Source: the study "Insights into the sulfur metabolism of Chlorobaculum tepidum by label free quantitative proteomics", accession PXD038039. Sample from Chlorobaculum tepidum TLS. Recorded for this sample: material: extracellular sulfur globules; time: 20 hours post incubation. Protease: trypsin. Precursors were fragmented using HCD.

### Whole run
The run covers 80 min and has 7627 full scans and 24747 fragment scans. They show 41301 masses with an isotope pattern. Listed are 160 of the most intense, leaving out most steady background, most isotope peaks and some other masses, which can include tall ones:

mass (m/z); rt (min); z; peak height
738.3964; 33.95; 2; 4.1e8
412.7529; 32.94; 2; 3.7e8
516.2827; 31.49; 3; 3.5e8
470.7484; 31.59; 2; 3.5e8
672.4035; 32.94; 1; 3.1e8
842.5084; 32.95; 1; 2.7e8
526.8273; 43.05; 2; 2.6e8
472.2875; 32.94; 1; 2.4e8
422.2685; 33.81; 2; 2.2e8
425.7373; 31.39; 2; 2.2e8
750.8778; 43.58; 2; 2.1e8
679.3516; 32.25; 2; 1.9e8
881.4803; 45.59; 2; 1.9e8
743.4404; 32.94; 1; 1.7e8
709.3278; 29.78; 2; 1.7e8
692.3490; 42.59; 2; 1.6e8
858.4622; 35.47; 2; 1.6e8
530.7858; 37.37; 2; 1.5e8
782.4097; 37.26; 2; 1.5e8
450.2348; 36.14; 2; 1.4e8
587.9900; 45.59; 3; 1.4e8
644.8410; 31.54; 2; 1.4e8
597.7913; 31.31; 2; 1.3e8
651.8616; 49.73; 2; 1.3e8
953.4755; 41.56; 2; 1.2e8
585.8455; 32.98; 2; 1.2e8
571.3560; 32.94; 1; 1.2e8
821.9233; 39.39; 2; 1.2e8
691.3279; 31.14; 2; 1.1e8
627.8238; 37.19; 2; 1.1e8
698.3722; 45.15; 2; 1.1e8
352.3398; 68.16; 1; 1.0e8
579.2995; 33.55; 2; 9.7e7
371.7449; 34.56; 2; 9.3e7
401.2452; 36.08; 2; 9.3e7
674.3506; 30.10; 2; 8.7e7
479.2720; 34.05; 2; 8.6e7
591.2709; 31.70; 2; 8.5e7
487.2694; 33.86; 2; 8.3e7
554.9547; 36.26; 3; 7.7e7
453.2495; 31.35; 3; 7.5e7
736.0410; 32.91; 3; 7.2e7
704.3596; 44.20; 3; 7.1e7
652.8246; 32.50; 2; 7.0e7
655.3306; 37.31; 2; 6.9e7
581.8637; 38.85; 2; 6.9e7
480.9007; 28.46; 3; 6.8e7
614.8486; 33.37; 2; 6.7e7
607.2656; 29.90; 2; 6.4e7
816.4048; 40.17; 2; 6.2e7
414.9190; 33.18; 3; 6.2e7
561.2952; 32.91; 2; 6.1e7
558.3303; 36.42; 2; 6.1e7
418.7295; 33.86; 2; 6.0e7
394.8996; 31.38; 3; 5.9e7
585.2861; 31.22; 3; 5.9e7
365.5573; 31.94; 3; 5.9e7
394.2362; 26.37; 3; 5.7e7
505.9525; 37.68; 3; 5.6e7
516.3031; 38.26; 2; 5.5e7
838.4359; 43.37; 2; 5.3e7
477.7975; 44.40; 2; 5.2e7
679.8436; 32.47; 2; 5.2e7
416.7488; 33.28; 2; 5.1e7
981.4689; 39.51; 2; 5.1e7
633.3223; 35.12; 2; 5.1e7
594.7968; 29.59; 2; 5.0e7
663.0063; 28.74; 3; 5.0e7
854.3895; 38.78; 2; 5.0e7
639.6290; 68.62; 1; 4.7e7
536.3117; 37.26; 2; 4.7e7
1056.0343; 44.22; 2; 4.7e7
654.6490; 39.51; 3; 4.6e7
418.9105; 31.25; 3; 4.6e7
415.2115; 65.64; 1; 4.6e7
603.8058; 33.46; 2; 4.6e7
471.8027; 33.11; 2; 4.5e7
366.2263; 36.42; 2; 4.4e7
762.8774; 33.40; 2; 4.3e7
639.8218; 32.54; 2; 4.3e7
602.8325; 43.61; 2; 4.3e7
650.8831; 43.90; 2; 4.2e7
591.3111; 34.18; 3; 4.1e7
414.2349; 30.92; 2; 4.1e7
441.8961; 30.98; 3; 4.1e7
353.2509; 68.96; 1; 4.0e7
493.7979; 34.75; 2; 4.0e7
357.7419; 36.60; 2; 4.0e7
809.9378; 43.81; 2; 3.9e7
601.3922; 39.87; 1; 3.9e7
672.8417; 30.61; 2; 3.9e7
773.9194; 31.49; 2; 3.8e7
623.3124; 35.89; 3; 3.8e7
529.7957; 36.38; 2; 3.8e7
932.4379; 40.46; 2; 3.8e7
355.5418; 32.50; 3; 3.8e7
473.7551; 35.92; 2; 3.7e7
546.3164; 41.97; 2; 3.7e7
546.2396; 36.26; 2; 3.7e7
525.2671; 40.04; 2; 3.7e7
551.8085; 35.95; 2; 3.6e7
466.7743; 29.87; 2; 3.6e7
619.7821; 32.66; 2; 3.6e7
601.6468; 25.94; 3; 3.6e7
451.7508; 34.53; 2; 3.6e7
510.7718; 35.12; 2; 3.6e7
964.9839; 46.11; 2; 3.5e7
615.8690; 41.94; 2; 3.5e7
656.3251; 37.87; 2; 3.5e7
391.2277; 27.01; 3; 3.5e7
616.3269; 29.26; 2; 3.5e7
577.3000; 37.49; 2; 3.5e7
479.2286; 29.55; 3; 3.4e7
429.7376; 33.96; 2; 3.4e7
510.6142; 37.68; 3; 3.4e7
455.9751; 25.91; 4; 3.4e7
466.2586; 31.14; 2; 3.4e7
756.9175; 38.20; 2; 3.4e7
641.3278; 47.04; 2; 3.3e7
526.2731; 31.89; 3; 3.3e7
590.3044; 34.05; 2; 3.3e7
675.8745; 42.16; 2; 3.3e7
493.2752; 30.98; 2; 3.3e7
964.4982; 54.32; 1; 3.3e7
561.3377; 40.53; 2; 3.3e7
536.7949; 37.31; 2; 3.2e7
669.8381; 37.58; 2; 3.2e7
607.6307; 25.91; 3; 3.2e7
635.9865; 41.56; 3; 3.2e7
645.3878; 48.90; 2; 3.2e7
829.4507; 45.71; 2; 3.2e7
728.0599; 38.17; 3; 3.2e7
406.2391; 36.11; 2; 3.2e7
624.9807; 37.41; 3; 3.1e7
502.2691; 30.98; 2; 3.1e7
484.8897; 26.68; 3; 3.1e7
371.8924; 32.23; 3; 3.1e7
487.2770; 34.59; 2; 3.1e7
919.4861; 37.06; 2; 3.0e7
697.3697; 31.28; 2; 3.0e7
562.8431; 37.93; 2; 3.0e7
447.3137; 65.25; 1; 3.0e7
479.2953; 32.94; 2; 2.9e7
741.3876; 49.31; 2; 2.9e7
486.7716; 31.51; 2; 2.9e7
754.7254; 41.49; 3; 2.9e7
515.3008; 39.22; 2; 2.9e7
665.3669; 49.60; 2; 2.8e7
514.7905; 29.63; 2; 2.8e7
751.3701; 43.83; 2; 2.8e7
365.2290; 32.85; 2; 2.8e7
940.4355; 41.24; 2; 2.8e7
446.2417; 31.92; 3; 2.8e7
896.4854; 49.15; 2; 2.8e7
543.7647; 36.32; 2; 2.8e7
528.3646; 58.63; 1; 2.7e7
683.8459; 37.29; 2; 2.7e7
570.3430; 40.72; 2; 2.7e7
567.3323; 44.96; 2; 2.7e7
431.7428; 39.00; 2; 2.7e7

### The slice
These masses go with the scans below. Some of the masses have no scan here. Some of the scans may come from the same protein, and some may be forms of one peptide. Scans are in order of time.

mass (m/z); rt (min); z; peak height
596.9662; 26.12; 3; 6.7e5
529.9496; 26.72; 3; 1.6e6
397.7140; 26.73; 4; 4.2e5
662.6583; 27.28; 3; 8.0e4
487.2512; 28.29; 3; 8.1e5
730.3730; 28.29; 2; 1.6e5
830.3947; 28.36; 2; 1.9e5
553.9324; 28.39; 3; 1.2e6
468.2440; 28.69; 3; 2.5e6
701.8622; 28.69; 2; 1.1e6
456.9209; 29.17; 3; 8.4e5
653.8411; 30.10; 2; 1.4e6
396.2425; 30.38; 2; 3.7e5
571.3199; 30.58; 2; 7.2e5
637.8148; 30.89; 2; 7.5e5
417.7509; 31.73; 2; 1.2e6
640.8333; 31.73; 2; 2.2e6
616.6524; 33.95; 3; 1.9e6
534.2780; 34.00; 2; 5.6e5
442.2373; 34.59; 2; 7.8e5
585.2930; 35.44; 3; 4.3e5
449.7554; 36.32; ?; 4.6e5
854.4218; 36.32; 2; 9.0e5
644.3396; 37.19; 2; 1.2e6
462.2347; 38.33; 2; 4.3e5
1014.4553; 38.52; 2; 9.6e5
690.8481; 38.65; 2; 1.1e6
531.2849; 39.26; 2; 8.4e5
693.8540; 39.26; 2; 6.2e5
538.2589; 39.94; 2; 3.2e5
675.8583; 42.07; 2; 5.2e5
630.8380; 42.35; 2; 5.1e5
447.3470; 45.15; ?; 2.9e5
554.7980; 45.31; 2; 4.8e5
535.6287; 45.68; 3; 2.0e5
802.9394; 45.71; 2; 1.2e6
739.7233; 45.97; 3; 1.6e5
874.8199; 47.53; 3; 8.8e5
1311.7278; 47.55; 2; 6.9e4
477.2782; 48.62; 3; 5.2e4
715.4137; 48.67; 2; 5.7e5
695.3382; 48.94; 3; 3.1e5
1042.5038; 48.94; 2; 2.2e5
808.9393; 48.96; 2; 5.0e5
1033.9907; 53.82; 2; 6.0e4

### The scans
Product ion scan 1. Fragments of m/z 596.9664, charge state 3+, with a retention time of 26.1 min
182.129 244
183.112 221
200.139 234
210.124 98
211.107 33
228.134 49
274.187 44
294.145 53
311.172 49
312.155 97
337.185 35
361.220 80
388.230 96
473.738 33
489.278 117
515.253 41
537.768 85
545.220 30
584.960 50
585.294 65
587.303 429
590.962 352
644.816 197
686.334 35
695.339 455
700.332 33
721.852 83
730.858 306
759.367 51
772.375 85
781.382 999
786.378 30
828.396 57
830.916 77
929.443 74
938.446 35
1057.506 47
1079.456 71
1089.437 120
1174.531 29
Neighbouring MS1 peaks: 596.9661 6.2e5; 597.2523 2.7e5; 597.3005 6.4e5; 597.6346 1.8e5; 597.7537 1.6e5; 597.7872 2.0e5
Matched peaks:
274.19,y2
388.23,y3
473.74,y8^2
537.77,y9^2
587.30,y10^2
644.82,y11^2
695.34,y12^2
730.86,y13^2
781.38,y14^2
830.92,y15^2
228.13,b2
828.40,y7-17
929.44,y8-17
1057.51,y9-17
686.33,y12-18^2
721.85,y13-18^2
772.38,y14-18^2
210.12,b2-18
211.11,b2-17
311.17,b3-18
312.16,b3-17
200.14,a2
590.96,p-18^3
Peptide call: QVTATDVQTGERDNVR 0.99

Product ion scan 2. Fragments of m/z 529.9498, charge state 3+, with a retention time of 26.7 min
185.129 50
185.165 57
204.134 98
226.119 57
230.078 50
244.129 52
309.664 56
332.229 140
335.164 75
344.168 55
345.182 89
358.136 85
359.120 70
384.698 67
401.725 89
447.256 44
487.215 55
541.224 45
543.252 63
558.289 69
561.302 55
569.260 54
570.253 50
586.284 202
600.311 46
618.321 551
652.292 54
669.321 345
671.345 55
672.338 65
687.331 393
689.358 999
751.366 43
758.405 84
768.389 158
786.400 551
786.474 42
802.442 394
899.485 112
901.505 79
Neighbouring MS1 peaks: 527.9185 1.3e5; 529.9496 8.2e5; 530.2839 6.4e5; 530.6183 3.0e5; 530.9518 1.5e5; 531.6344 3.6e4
Matched peaks:
204.13,y2
332.23,y3
447.26,y4
561.30,y5
618.32,y6
309.66,y6^2
689.36,y7
345.18,y7^2
802.44,y8
401.73,y8^2
901.51,y9
487.22,b4
586.28,b5
687.33,b6
344.17,b6^2
786.40,b7
899.49,b8
600.31,y6-18
671.35,y7-18
672.34,y7-17
226.12,b2-17
569.26,b5-17
669.32,b6-18
335.16,b6-18^2
768.39,b7-18
384.70,b7-18^2
558.29,a5
758.41,a7
185.13,internal-IA
230.08,internal-ND
244.13,internal-DK
358.14,internal-AGND
359.12,internal-NDE
Peptide call: KNDEVTVIAGNDKGK 0.99

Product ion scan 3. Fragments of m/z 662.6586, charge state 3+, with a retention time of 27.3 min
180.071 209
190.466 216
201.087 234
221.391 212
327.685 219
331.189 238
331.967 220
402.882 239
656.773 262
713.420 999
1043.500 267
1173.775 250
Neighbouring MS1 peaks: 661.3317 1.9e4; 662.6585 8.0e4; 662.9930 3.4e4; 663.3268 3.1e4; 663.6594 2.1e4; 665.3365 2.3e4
Matched peaks:
713.42,y7
201.09,b2
Peptide call: AEEM(ox)KSPNQNQPVGDVVK 0.60

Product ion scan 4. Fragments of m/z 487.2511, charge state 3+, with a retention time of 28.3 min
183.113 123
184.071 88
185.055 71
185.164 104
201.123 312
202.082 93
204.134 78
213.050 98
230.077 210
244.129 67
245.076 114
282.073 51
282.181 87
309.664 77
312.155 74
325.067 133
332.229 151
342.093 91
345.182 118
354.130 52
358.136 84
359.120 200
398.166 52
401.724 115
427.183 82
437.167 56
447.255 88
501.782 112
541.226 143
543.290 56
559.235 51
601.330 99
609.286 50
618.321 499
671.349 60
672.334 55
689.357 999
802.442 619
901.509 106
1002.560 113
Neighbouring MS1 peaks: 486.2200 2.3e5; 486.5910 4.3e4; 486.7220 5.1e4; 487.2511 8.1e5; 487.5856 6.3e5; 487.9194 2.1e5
Relative to scan 2, the neutral mass is about 128.10 Da lighter. Shared peaks include scan 2's y4, y6, y6^2, y7, y7^2, y8, y8^2 and y9. Shifted by that mass: scan 2's b4 to 359.12 (b3 here), b6 to 559.24 (b5 here).
Matched peaks:
204.13,y2
332.23,y3
447.26,y4
618.32,y6
309.66,y6^2
689.36,y7
345.18,y7^2
802.44,y8
401.72,y8^2
901.51,y9
1002.56,y10
501.78,y10^2
230.08,b2
359.12,b3
559.24,b5
543.29,y5-18
671.35,y7-18
672.33,y7-17
213.05,b2-17
342.09,b3-17
541.23,b5-18
202.08,a2
183.11,internal-VT-18
201.12,internal-VT
244.13,internal-DK
245.08,internal-DE
358.14,internal-AGND
Peptide call: NDEVTVIAGNDKGK 0.99

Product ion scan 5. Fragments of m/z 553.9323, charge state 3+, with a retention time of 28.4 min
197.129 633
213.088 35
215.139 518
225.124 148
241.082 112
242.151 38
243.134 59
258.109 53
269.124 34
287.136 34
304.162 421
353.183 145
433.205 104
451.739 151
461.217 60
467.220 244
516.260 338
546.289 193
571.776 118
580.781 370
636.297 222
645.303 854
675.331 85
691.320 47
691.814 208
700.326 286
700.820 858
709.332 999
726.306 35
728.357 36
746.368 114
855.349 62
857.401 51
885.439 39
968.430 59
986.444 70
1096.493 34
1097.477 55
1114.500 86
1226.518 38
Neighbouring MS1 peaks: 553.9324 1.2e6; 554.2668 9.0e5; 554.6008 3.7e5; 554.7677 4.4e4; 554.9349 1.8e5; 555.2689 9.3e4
Matched peaks:
304.16,y2
433.21,y3
546.29,y4
675.33,y5
746.37,y6
451.74,y7^2
516.26,y8^2
580.78,y9^2
645.30,y10^2
709.33,y11^2
243.13,b2
1114.50,b9
287.14,y2-17
728.36,y6-18
885.44,y7-17
571.78,y9-18^2
636.30,y10-18^2
700.33,y11-18^2
700.82,y11-17^2
225.12,b2-18
353.18,b3-18
968.43,b8-17
1096.49,b9-18
1097.48,b9-17
215.14,a2
242.15,internal-IQ
258.11,internal-QE
Peptide call: EIQEEERAELEER 0.99

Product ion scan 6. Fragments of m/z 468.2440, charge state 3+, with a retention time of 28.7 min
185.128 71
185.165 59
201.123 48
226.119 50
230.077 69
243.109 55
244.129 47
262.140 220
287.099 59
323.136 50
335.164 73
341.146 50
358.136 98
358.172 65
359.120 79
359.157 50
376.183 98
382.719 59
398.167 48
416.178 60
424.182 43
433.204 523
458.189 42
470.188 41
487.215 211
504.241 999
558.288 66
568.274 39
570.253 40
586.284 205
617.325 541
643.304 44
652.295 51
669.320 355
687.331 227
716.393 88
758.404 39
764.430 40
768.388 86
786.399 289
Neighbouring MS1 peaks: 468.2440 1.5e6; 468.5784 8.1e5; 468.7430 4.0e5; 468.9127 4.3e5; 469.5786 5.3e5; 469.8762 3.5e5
Relative to scan 2, this peptide measures about 185.12 Da lighter. Shared peaks include scan 2's b4, b5, b6 and b7. Shifted by that mass: that scan's y4 to 262.14 (y2 here), y5 to 376.18 (y3 here), y6 to 433.20 (y4 here), y7 to 504.24 (y5 here), y8 to 617.33 (y6 here).
Matched peaks:
262.14,y2
376.18,y3
433.20,y4
504.24,y5
617.33,y6
716.39,y7
358.17,b3
487.22,b4
586.28,b5
687.33,b6
786.40,b7
244.13,y2-18
359.16,y3-17
416.18,y4-17
226.12,b2-17
341.15,b3-17
470.19,b4-17
568.27,b5-18
669.32,b6-18
335.16,b6-18^2
768.39,b7-18
558.29,a5
758.40,a7
185.13,internal-IA
201.12,internal-VT
230.08,internal-ND
243.11,internal-AGN
287.10,internal-GND
358.14,internal-AGND
359.12,internal-NDE
458.19,internal-NDEV
Peptide call: KNDEVTVIAGNDK 0.99

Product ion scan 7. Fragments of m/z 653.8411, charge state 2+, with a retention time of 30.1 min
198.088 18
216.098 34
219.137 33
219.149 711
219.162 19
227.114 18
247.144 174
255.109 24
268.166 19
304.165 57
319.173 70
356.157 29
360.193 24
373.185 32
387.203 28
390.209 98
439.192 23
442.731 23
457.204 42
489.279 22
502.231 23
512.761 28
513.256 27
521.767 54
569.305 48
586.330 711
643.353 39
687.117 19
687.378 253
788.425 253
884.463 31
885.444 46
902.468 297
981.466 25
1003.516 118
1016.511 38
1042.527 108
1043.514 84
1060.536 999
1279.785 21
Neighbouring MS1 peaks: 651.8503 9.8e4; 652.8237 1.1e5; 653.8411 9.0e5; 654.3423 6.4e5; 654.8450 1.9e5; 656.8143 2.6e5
Matched peaks:
319.17,y3
390.21,y4
489.28,y5
586.33,y6
687.38,y7
788.43,y8
902.47,y9
1003.52,y10
1060.54,y11
247.14,b2
304.17,b3
373.19,y4-17
569.31,y6-17
884.46,y9-18
885.44,y9-17
442.73,y9-18^2
1042.53,y11-18
1043.51,y11-17
521.77,y11-18^2
387.20,b4-18
502.23,b5-17
219.15,a2
198.09,internal-TN-18
216.10,internal-TN
268.17,internal-PVA
Peptide call: FVGTNTTPVAGSR 0.99

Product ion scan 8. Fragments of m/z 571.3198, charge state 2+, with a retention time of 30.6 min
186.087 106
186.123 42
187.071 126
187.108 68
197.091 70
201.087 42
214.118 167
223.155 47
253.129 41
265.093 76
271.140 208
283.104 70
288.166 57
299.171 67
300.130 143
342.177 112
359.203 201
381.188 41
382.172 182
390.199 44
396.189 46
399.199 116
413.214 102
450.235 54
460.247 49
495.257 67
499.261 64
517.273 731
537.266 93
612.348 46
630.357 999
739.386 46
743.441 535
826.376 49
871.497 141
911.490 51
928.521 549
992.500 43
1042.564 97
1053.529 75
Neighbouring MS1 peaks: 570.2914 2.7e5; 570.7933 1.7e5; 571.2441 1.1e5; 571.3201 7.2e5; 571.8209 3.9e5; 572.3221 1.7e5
Matched peaks:
359.20,y3
460.25,y4
517.27,y5
630.36,y6
743.44,y7
871.50,y8
928.52,y9
1042.56,y10
214.12,b2
271.14,b3
399.20,b4
342.18,y3-17
499.26,y5-18
612.35,y6-18
911.49,y9-17
197.09,b2-17
253.13,b3-18
381.19,b4-18
382.17,b4-17
495.26,b5-17
186.12,a2
186.09,internal-GQ
299.17,internal-GQI
300.13,internal-NGQ
413.21,internal-NGQI
Peptide call: VNGQIIGTPSR 0.99

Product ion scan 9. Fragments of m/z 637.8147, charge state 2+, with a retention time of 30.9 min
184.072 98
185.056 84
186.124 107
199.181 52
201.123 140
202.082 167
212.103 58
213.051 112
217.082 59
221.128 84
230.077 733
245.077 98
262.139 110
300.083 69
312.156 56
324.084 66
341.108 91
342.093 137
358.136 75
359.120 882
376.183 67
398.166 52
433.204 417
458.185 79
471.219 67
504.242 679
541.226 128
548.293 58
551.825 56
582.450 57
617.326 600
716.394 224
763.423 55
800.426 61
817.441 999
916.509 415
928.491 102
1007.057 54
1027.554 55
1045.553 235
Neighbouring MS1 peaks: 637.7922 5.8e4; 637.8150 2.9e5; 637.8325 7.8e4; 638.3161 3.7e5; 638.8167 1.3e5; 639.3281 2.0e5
Compared with scan 6, this peptide measures about 128.10 Da lighter. Shared peaks include that scan's y2, y3, y4, y5, y6 and y7. Shifted by that mass: scan 6's b3 to 230.08 (b2 here), b4 to 359.12 (b3 here), b5 to 458.19 (b4 here).
Matched peaks:
262.14,y2
376.18,y3
433.20,y4
504.24,y5
617.33,y6
716.39,y7
817.44,y8
916.51,y9
1045.55,y10
230.08,b2
359.12,b3
458.19,b4
213.05,b2-17
341.11,b3-18
342.09,b3-17
541.23,b5-18
202.08,a2
201.12,internal-VT
217.08,internal-DE-28
245.08,internal-DE
358.14,internal-AGND
Peptide call: NDEVTVIAGNDK 0.99

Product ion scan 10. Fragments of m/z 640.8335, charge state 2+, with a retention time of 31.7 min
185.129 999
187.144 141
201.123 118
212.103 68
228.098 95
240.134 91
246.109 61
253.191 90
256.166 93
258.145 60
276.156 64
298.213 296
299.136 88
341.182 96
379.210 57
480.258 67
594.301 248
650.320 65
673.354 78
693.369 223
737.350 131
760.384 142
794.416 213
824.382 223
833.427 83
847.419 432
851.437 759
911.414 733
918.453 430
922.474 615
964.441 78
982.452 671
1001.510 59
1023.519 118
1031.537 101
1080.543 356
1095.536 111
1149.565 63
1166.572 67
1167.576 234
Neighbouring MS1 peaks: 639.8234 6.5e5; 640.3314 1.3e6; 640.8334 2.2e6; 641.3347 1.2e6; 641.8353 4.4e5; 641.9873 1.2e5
Matched peaks:
379.21,y3
480.26,y4
594.30,y5
693.37,y6
794.42,y7
851.44,y8
922.47,y9
1023.52,y10
1080.54,y11
1167.58,y12
201.12,b2
258.15,b3
833.43,y8-18
1149.57,y12-18
240.13,b3-18
341.18,b4-18
228.10,internal-SGT-18
246.11,internal-SGT
Peptide call: LSGTAGTVNTFGR 0.99
Looks chimeric with: LAIASSSNM(ox)LEK, charge 2, m/z 640.33; its peaks: b2 185.13, y2 276.16, b3 298.21, y5 650.32, y6 737.35, y7 824.38, y8 911.41, y9 982.45, y10 1095.54, y11 1166.57

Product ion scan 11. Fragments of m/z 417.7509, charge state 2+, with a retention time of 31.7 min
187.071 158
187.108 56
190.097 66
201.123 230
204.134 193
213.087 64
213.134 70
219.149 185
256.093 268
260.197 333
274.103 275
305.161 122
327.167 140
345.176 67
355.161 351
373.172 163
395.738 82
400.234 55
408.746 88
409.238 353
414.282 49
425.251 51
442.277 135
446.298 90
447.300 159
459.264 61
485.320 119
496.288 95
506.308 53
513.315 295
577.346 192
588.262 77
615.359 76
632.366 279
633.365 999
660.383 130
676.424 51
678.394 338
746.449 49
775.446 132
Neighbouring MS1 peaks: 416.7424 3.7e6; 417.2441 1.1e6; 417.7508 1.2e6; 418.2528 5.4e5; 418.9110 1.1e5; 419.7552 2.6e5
Matched peaks:
506.31,y4
577.35,y5
678.39,y6
442.28,b4
513.32,b5
660.38,b6
305.16,y2-17
425.25,b4-17
496.29,b5-17
414.28,a4
485.32,a5
408.75,p-18^2
409.24,p-17^2
Peptide call: RTALAFR 0.99

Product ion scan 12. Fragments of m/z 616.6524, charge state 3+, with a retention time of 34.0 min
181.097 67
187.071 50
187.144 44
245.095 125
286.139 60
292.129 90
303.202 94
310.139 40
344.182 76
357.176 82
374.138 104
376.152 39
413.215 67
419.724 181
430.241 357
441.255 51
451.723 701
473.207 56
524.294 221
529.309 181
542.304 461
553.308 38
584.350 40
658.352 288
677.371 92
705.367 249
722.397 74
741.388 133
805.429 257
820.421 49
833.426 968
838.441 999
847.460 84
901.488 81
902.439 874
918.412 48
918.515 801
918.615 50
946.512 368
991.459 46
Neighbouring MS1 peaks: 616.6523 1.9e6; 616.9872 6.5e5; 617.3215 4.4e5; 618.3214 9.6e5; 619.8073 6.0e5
Matched peaks:
430.24,y4
529.31,y5
658.35,y6
902.44,y8
451.72,y8^2
441.26,b5
542.30,b6
705.37,b7
833.43,b8
946.51,b9
413.22,y4-17
741.39,y7-64
838.44,y8-64
419.72,y8-64^2
524.29,b6-18
344.18,b7-18^2
677.37,a7
805.43,a8
918.52,a9
245.10,internal-PM(ox)
292.13,internal-YQ
374.14,internal-PM(ox)E
376.15,internal-M(ox)EV
473.21,internal-PM(ox)EV
Peptide call: RVGGATYQIPM(ox)EVPASR 0.99

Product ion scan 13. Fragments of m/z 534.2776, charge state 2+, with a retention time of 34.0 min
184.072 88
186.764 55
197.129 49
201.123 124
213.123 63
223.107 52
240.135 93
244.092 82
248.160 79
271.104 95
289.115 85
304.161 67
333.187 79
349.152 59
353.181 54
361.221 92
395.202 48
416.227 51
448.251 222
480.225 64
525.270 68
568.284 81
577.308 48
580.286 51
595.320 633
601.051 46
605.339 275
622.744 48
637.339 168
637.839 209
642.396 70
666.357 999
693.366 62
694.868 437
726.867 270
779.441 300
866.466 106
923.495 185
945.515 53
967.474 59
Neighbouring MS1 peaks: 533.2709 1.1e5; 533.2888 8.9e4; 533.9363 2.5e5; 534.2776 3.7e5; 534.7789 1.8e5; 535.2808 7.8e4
Matched peaks:
361.22,y3
448.25,y4
595.32,y5
666.36,y6
779.44,y7
866.47,y8
923.50,y9
289.12,b4
577.31,y5-18
184.07,b3-18
271.10,b4-18
525.27,p-18^2
201.12,internal-SL
Peptide call: GSGSLAFSSVR 0.99

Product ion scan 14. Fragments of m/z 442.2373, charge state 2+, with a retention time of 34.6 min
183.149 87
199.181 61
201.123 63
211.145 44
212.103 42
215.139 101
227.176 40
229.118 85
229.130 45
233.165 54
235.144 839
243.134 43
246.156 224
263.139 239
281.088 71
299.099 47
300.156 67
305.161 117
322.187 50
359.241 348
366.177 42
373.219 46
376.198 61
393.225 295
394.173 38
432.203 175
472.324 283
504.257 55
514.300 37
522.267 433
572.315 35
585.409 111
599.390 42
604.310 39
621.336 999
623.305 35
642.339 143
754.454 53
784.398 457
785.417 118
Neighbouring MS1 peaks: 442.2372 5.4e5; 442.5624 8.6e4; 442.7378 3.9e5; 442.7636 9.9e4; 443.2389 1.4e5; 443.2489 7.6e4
Matched peaks:
322.19,y2
393.23,y3
522.27,y4
621.34,y5
784.40,y6
263.14,b2
305.16,y2-17
376.20,y3-17
504.26,y4-18
604.31,y5-17
235.14,a2
201.12,internal-VE-28
229.12,internal-VE
300.16,internal-VEA
Peptide call: VYVEAFR 0.99

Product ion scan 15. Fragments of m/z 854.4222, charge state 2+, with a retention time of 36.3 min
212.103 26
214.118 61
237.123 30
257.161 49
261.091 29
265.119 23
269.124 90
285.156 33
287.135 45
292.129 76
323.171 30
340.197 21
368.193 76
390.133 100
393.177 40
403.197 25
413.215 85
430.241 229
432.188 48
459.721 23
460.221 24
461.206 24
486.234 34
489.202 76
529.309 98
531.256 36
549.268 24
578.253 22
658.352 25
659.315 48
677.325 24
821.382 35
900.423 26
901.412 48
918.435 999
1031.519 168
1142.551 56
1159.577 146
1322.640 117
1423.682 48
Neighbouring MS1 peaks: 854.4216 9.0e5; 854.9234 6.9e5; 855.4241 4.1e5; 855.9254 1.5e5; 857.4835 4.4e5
Compared with scan 12, this peptide measures about 140.11 Da lighter. Shared peaks include that scan's y4, y5 and y6.
Matched peaks:
430.24,y4
529.31,y5
658.35,y6
821.38,y7
918.44,y8
459.72,y8^2
1031.52,y9
1159.58,y10
1322.64,y11
1423.68,y12
214.12,b3
285.16,b4
549.27,b6
677.33,b7
413.22,y4-17
900.42,y8-18
901.41,y8-17
1142.55,y10-17
368.19,b5-18
531.26,b6-18
659.32,b7-18
257.16,a4
237.12,internal-TY-28
261.09,internal-PM(diox)
265.12,internal-TY
287.14,internal-GGAT
292.13,internal-YQ
390.13,internal-PM(diox)E
393.18,internal-TYQ
489.20,internal-PM(diox)EV
460.22,y8^2+i
Peptide call: VGGATYQIPM(diox)EVPASR 0.90

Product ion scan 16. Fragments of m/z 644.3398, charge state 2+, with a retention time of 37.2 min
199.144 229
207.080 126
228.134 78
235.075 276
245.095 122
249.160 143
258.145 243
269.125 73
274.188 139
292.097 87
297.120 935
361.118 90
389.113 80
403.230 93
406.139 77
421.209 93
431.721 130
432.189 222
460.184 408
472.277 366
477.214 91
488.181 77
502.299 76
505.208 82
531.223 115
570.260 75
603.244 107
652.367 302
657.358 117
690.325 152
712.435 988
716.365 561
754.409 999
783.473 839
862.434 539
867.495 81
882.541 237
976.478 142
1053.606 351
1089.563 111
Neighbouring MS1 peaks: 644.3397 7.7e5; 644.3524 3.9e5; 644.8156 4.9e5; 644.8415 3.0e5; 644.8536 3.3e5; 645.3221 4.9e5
Matched peaks:
274.19,y2
403.23,y3
502.30,y4
712.44,y6
783.47,y7
882.54,y8
1053.61,y10
235.08,b2
292.10,b3
406.14,b4
505.21,b5
389.11,b4-17
488.18,b5-17
207.08,a2
477.21,a5
Peptide call: AM(diox)GNVAPLVEVR 0.90

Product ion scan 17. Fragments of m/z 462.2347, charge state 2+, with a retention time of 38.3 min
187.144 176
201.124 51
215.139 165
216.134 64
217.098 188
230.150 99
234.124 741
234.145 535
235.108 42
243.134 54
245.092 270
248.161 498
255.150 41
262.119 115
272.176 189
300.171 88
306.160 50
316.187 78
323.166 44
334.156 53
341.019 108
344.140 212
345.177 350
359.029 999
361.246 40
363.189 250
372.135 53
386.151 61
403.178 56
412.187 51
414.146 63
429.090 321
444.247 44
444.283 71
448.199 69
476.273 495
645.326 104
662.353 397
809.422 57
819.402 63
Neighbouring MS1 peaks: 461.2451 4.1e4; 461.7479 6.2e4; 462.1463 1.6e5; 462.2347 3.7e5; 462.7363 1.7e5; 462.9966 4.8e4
Matched peaks:
234.15,y2
363.19,y3
476.27,y4
662.35,y5
809.42,y6
262.12,b2
448.20,b3
216.13,y2-18
345.18,y3-18
645.33,y5-17
323.17,y5-17^2
245.09,b2-17
234.12,a2
215.14,internal-IE-28
243.13,internal-IE
272.18,internal-WI-28
300.17,internal-WI
306.16,internal-FW-28
334.16,internal-FW
Peptide call: NFWIESK 0.99

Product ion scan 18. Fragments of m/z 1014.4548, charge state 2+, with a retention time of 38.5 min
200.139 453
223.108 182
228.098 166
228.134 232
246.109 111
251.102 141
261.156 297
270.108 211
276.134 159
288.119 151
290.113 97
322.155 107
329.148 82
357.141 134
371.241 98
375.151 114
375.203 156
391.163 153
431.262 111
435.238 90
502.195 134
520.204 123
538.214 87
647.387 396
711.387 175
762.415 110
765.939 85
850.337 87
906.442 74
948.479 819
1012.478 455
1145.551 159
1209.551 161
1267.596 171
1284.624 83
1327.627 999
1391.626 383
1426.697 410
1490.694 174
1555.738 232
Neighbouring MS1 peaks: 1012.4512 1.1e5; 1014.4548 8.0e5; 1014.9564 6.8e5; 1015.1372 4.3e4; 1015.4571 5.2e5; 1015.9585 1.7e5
Matched peaks: -
Peptide call: no peptide assigned

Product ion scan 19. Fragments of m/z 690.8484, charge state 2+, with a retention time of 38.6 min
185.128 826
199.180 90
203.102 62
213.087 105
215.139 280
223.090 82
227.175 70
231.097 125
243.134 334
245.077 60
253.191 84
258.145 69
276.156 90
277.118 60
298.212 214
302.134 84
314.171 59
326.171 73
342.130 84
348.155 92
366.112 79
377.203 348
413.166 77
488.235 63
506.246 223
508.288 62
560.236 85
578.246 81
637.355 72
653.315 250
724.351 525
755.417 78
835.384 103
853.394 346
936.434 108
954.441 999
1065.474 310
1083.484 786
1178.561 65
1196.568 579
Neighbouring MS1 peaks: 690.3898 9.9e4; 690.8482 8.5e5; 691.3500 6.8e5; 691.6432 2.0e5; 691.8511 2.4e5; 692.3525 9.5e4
Matched peaks:
276.16,y2
377.20,y3
506.25,y4
653.32,y5
724.35,y6
853.39,y7
954.44,y8
1083.48,y9
1196.57,y10
185.13,b2
298.21,b3
258.15,y2-18
488.24,y4-18
835.38,y7-18
936.43,y8-18
1065.47,y9-18
1178.56,y10-18
199.18,internal-LL-28
203.10,internal-ET-28
213.09,internal-ET-18
215.14,internal-LE-28
227.18,internal-LL
231.10,internal-ET
243.13,internal-LE
277.12,internal-FE
302.13,internal-TEA
348.16,internal-EAF
Peptide call: ALLETEAFETEK 0.99

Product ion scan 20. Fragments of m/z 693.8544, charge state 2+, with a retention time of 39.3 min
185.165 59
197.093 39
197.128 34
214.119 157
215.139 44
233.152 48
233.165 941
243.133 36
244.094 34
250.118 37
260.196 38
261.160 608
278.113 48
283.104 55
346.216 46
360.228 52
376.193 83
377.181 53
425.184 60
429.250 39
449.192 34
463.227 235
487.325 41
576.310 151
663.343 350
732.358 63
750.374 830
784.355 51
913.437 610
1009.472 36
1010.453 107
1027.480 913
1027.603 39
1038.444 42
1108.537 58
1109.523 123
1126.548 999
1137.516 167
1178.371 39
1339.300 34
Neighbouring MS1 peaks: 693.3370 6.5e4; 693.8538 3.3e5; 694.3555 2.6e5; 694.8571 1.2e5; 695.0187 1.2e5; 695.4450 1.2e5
Matched peaks:
376.19,y4
463.23,y5
576.31,y6
663.34,y7
750.37,y8
913.44,y9
1027.48,y10
1126.55,y11
261.16,b2
360.23,b3
732.36,y8-18
1009.47,y10-18
1010.45,y10-17
1108.54,y11-18
1109.52,y11-17
233.17,a2
214.12,internal-VN
250.12,internal-NY-28
278.11,internal-NY
377.18,internal-VNY
Peptide call: FIVNYSSLSGSGR 0.99

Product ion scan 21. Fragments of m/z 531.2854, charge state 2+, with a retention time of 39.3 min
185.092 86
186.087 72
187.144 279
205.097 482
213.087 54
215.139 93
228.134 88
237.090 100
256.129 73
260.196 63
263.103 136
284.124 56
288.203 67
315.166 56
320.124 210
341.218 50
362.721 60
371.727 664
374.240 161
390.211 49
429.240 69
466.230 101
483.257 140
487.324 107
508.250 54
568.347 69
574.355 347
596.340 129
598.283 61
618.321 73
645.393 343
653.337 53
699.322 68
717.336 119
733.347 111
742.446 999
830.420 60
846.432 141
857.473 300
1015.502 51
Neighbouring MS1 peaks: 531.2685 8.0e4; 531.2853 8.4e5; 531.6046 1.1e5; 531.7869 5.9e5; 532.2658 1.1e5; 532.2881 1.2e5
Matched peaks:
260.20,y2
374.24,y3
487.32,y4
574.36,y5
645.39,y6
742.45,y7
371.73,y7^2
857.47,y8
429.24,y8^2
205.10,b2
320.12,b3
362.72,y7-18^2
185.09,internal-DP-28
213.09,internal-DP
228.13,internal-LN
256.13,internal-PAS
263.10,internal-FD
284.12,internal-DPA
315.17,internal-SLN
341.22,internal-LNI
483.26,internal-PASLN
596.34,internal-PASLNI
Peptide call: GFDPASLNIK 0.99

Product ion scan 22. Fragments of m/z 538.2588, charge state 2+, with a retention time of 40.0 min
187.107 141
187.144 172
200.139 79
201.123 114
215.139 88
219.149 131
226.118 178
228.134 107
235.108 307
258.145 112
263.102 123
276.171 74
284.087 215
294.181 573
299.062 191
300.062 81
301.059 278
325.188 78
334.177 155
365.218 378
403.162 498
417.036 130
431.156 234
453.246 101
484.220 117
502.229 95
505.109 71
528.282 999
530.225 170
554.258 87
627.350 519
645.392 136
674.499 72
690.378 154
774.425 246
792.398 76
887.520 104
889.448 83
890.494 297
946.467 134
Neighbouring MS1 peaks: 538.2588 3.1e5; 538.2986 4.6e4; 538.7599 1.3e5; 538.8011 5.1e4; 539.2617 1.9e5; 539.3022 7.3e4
Matched peaks:
294.18,y2
365.22,y3
528.28,y4
627.35,y5
774.43,y6
889.45,y7
946.47,y8
276.17,y2-18
284.09,b3-18
431.16,b4-18
530.23,b5-18
235.11,internal-YA
263.10,internal-DF
334.18,internal-VYA
Peptide call: EGDFVYAFK 0.99

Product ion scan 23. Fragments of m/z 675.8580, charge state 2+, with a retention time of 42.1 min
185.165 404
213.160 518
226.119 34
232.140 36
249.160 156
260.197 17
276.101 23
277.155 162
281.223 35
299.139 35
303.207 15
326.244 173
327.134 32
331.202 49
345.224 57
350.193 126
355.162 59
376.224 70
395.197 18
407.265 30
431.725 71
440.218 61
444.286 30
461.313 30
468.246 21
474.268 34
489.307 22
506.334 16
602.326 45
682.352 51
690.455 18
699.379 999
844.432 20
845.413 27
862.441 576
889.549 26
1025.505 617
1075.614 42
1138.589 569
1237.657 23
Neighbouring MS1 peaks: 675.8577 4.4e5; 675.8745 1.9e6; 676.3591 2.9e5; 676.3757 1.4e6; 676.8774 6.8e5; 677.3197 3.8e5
Matched peaks:
260.20,y2
407.27,y3
506.33,y4
690.46,y6
889.55,y8
1075.61,y10
276.10,b2
489.31,y4-17
Peptide call: M(ox)QGEAQALVFLK 0.90
Looks chimeric with: LVLYYPQEIGR, charge 2, m/z 675.87; its peaks: b2 213.16, y2 232.14, b3 326.24, y3 345.22, y4 474.27, y5 602.33, y6 699.38, y7 862.44, y8 1025.51, y9 1138.59, y10 1237.66

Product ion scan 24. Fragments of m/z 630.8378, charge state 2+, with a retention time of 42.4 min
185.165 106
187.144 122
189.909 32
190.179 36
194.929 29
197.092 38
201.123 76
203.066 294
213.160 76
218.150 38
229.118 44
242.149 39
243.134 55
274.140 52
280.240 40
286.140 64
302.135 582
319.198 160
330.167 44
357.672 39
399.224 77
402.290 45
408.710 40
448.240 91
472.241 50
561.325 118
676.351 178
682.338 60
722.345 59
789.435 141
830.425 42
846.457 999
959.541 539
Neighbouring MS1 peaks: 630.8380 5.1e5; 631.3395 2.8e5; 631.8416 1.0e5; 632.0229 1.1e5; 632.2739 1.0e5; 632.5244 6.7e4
Matched peaks:
218.15,y2
319.20,y3
448.24,y4
561.33,y5
676.35,y6
789.44,y7
846.46,y8
959.54,y9
203.07,b2
302.14,b3
472.24,b5
201.12,y2-17
330.17,y6-17^2
682.34,b7-18
274.14,a3
185.17,internal-VL-28
213.16,internal-VL
229.12,internal-LD
243.13,internal-LE
286.14,internal-GLD
399.22,internal-LGLD
Peptide call: SDVLGLDLETAK 0.99

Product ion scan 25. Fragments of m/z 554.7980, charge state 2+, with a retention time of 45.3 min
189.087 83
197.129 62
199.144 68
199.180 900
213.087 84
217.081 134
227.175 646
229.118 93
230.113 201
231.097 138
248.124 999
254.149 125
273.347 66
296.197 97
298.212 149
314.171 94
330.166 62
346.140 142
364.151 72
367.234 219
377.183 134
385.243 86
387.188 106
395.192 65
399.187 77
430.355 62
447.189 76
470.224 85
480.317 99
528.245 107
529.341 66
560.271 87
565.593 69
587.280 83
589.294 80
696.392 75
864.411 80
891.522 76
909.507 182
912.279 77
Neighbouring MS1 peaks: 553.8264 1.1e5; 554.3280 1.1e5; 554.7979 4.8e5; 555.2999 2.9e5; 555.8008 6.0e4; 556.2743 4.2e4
Matched peaks:
248.12,y2
395.19,y3
227.18,b2
298.21,b3
385.24,b4
230.11,y2-18
231.10,y2-17
377.18,y3-18
864.41,y8-18
367.23,b4-18
480.32,b5-18
696.39,b7-18
199.18,a2
189.09,internal-DT-28
217.08,internal-DT
229.12,internal-ID
330.17,internal-IDT
346.14,internal-DTF-18
364.15,internal-DTF
387.19,internal-ASID
Peptide call: LLASIDTFTQ 0.99

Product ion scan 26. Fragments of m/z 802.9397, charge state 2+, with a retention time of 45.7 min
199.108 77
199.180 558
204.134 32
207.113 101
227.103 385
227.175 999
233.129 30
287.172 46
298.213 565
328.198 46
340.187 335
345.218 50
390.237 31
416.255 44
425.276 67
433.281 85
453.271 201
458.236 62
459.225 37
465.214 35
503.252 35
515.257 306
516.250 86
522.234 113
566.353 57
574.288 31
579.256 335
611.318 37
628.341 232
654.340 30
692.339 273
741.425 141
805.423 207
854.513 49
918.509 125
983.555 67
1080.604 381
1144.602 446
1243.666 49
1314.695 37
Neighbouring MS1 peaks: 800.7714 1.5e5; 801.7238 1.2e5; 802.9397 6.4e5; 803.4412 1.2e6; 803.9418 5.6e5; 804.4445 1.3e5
Matched peaks:
204.13,y2
465.21,y4
522.23,y5
579.26,y6
692.34,y7
805.42,y8
918.51,y9
1144.60,y11
654.34,y12^2
227.18,b2
298.21,b3
287.17,y3-64
458.24,y5-64
515.26,y6-64
628.34,y7-64
741.43,y8-64
854.51,y9-64
983.56,y10-64
1080.60,y11-64
1243.67,y12-64
199.18,a2
199.11,internal-PE-28
227.10,internal-PE
340.19,internal-PEI
453.27,internal-PEII
503.25,internal-YPEI
566.35,internal-PEIII
Peptide call: LLAYPEIIIGGNM(ox)GK 0.99

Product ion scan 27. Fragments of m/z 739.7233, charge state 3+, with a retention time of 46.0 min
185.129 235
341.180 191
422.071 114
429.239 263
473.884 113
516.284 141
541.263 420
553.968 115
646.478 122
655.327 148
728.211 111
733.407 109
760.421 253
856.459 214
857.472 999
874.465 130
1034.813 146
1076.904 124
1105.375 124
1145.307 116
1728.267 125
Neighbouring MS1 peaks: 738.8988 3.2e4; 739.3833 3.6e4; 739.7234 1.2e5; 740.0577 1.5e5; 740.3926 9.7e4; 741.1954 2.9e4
Matched peaks:
760.42,y8
857.47,y9
429.24,y9^2
185.13,b2
874.47,b9
516.28,b5-18
856.46,b9-18
341.18,internal-PSGV
541.26,internal-PGGTLD
Peptide call: LAFTTPSGVWQTAPGGTLDVAK 0.60

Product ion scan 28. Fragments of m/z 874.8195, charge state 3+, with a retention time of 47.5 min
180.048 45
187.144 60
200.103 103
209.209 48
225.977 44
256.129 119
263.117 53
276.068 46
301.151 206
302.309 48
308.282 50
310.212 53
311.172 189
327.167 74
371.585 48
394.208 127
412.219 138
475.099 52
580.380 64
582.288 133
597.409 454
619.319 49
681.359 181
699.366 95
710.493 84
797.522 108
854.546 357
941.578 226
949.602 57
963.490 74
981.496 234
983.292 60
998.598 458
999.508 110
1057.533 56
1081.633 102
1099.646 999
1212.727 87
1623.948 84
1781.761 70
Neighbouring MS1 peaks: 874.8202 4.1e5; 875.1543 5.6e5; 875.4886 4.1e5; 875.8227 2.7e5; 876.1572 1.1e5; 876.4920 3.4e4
Matched peaks:
597.41,y5
710.49,y6
797.52,y7
854.55,y8
941.58,y9
998.60,y10
1099.65,y11
1212.73,y12
1623.95,y16
200.10,b3
301.15,b4
999.51,b12
580.38,y5-17
1081.63,y11-18
981.50,b12-18
310.21,internal-PLV
311.17,internal-PVN
327.17,internal-TPAG
412.22,internal-PVNT
Peptide call: GAATPAGTTATVPVNTITGSGSIPLVLR 0.90

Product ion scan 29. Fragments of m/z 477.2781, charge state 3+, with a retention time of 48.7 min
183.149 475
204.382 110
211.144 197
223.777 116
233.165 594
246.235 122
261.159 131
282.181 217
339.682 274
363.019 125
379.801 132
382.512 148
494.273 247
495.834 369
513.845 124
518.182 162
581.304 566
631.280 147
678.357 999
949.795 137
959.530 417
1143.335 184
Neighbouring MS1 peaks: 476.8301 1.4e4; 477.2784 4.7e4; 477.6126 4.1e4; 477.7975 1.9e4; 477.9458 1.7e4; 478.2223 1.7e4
Matched peaks:
494.27,y4
581.30,y5
678.36,y6
339.68,y6^2
959.53,y9
261.16,b2
233.17,a2
183.15,internal-IP-28
211.14,internal-IP
282.18,internal-IPA
Peptide call: FIPIPALPSGVYR 0.90

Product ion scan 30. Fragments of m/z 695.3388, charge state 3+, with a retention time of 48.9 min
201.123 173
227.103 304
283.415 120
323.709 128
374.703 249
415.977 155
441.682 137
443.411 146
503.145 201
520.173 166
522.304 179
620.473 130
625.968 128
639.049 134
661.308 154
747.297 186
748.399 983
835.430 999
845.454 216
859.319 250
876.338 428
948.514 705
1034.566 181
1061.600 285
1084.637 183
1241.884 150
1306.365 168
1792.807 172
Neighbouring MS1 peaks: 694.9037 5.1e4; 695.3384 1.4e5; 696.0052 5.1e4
Matched peaks:
522.30,y4
748.40,y6
374.70,y6^2
835.43,y7
948.51,y8
1061.60,y9
520.17,b4
747.30,b6
876.34,b7
503.15,b4-17
859.32,b7-17
201.12,internal-LS
227.10,internal-PE
Peptide call: QM(ox)EDINEFILSPEVTFR 0.99

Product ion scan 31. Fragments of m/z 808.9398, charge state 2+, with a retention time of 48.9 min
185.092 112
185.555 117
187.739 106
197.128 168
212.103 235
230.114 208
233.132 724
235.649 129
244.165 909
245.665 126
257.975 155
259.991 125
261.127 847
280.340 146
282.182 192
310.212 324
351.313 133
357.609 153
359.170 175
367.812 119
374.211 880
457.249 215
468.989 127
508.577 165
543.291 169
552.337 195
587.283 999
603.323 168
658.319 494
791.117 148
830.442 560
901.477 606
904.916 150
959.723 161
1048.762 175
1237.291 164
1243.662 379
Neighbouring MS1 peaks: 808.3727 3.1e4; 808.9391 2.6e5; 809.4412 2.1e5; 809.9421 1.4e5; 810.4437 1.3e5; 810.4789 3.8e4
Matched peaks:
244.17,y2
830.44,y7
901.48,y8
1243.66,y11
261.13,b2
374.21,b3
603.32,b5
197.13,b2-64
310.21,b3-64
457.25,b4-18
233.13,a2
212.10,internal-PN
230.11,internal-TQ
282.18,internal-IAP
359.17,internal-PNF
587.28,internal-PNFLD
Peptide call: M(ox)LLTQIAPNFLDPK 0.90

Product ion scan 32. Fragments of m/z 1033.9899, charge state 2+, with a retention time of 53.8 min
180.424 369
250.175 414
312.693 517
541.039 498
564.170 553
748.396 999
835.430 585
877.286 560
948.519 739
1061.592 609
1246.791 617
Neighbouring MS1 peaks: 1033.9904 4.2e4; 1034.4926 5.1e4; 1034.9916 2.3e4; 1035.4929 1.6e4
Relative to scan 30, this peptide measures about 17.03 Da lighter. Shared peaks include that scan's y6, y7, y8 and y9.
Matched peaks:
748.40,y6
835.43,y7
948.52,y8
1061.59,y9
Peptide call: (pyro)-QM(ox)EDINEFILSPEVTFR 0.90

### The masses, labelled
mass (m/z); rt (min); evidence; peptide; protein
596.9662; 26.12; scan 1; QVTATDVQTGERDNVR; Translocation and assembly module TamB C-terminal domain-containing protein (Q8KFW2)
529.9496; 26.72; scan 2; KNDEVTVIAGNDKGK; rplX
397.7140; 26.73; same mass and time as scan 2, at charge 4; KNDEVTVIAGNDKGK; rplX
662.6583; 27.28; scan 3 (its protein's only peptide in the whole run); AEEM(ox)KSPNQNQPVGDVVK (uncertain); Uncharacterized protein (Q8KFL6), if the peptide is right (rests on one peptide)
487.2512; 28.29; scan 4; NDEVTVIAGNDKGK; rplX
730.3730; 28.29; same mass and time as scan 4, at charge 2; NDEVTVIAGNDKGK; rplX
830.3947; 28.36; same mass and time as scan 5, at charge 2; EIQEEERAELEER; DNA-directed RNA polymerase subunit omega (Q8KFS4)
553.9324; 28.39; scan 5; EIQEEERAELEER; DNA-directed RNA polymerase subunit omega (Q8KFS4)
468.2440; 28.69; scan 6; KNDEVTVIAGNDK; rplX
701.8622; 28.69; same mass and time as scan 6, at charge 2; KNDEVTVIAGNDK; rplX
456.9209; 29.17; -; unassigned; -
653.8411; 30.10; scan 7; FVGTNTTPVAGSR; Translocation and assembly module TamB C-terminal domain-containing protein (Q8KFW2)
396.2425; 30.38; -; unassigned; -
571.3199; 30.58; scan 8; VNGQIIGTPSR; Translocation and assembly module TamB C-terminal domain-containing protein (Q8KFW2)
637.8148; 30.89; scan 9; NDEVTVIAGNDK; rplX
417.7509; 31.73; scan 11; RTALAFR; rpsG
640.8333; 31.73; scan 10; LSGTAGTVNTFGR; Translocation and assembly module TamB C-terminal domain-containing protein (Q8KFW2)
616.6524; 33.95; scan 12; RVGGATYQIPM(ox)EVPASR; rpsG
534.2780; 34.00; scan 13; GSGSLAFSSVR; Translocation and assembly module TamB C-terminal domain-containing protein (Q8KFW2)
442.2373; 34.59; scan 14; VYVEAFR; Translocation and assembly module TamB C-terminal domain-containing protein (Q8KFW2)
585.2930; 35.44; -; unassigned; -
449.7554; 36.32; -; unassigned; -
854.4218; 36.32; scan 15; VGGATYQIPM(diox)EVPASR; rpsG
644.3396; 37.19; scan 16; AM(diox)GNVAPLVEVR; rpsG
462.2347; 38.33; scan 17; NFWIESK; arsenite-transporting ATPase (Q8KFH8)
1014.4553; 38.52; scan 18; unassigned; -
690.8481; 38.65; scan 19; ALLETEAFETEK; Chlorobiumquinone synthase BchC related protein (Q8KD57)
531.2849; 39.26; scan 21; GFDPASLNIK; Translocation and assembly module TamB C-terminal domain-containing protein (Q8KFW2)
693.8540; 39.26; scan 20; FIVNYSSLSGSGR; engB
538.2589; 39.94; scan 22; EGDFVYAFK; Chlorobiumquinone synthase BchC related protein (Q8KD57)
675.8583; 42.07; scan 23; M(ox)QGEAQALVFLK; Chlorobiumquinone synthase BchC related protein (Q8KD57)
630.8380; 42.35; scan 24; SDVLGLDLETAK; Translocation and assembly module TamB C-terminal domain-containing protein (Q8KFW2)
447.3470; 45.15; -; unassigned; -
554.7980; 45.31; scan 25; LLASIDTFTQ; engB
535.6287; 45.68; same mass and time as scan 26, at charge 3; LLAYPEIIIGGNM(ox)GK; arsenite-transporting ATPase (Q8KFH8)
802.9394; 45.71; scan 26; LLAYPEIIIGGNM(ox)GK; arsenite-transporting ATPase (Q8KFH8)
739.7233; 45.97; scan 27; LAFTTPSGVWQTAPGGTLDVAK (uncertain); Translocation and assembly module TamB C-terminal domain-containing protein (Q8KFW2), if the peptide is right
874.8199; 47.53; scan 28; GAATPAGTTATVPVNTITGSGSIPLVLR; Translocation and assembly module TamB C-terminal domain-containing protein (Q8KFW2)
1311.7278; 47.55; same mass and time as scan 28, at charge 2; GAATPAGTTATVPVNTITGSGSIPLVLR; Translocation and assembly module TamB C-terminal domain-containing protein (Q8KFW2)
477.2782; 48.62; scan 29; FIPIPALPSGVYR; Translocation and assembly module TamB C-terminal domain-containing protein (Q8KFW2)
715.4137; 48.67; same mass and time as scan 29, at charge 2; FIPIPALPSGVYR; Translocation and assembly module TamB C-terminal domain-containing protein (Q8KFW2)
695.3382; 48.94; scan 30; QM(ox)EDINEFILSPEVTFR; arsenite-transporting ATPase (Q8KFH8)
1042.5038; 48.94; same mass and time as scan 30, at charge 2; QM(ox)EDINEFILSPEVTFR; arsenite-transporting ATPase (Q8KFH8)
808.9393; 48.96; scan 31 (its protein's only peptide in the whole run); M(ox)LLTQIAPNFLDPK; Major intrinsic protein (Q8KCF0) (rests on one peptide)
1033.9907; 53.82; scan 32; (pyro)-QM(ox)EDINEFILSPEVTFR; arsenite-transporting ATPase (Q8KFH8)

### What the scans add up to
- Scans 1, 7, 8, 10, 13, 14, 21, 24, 28 and 29: 10 peptides of Translocation and assembly module TamB C-terminal domain-containing protein (CT0208, Q8KFW2). These scans cover residues 213-235, 280-292, 545-554, 718-730, 914-941, 1020-1030, 1261-1276, 1409-1421 and 1442-1448 of its 1505 residues. Scan 27 may belong here too.
- Scans 2, 4, 6 and 9: 4 peptides of Large ribosomal subunit protein uL24 (rplX, Q8KAI3). These scans cover residues 14-28 of its 80 residues.
- Scans 11, 12, 15 and 16: 4 peptides of Small ribosomal subunit protein uS7 (rpsG, P59060). These scans cover residues 65-76 and 79-102 of its 156 residues.
- Scans 17, 26, 30 and 32: 3 peptides of arsenite-transporting ATPase (CT0348, Q8KFH8). These scans cover residues 157-171, 207-223 and 330-336 of its 436 residues.
- Scans 19, 22 and 23: 3 peptides of Chlorobiumquinone synthase BchC related protein (CT1197, Q8KD57). These scans cover residues 1-12, 85-93 and 275-286 of its 318 residues.
- Scans 20 and 25: 2 peptides of Probable GTP-binding protein EngB (engB, Q8KAK5). These scans cover residues 168-180 and 183-192 of its 192 residues.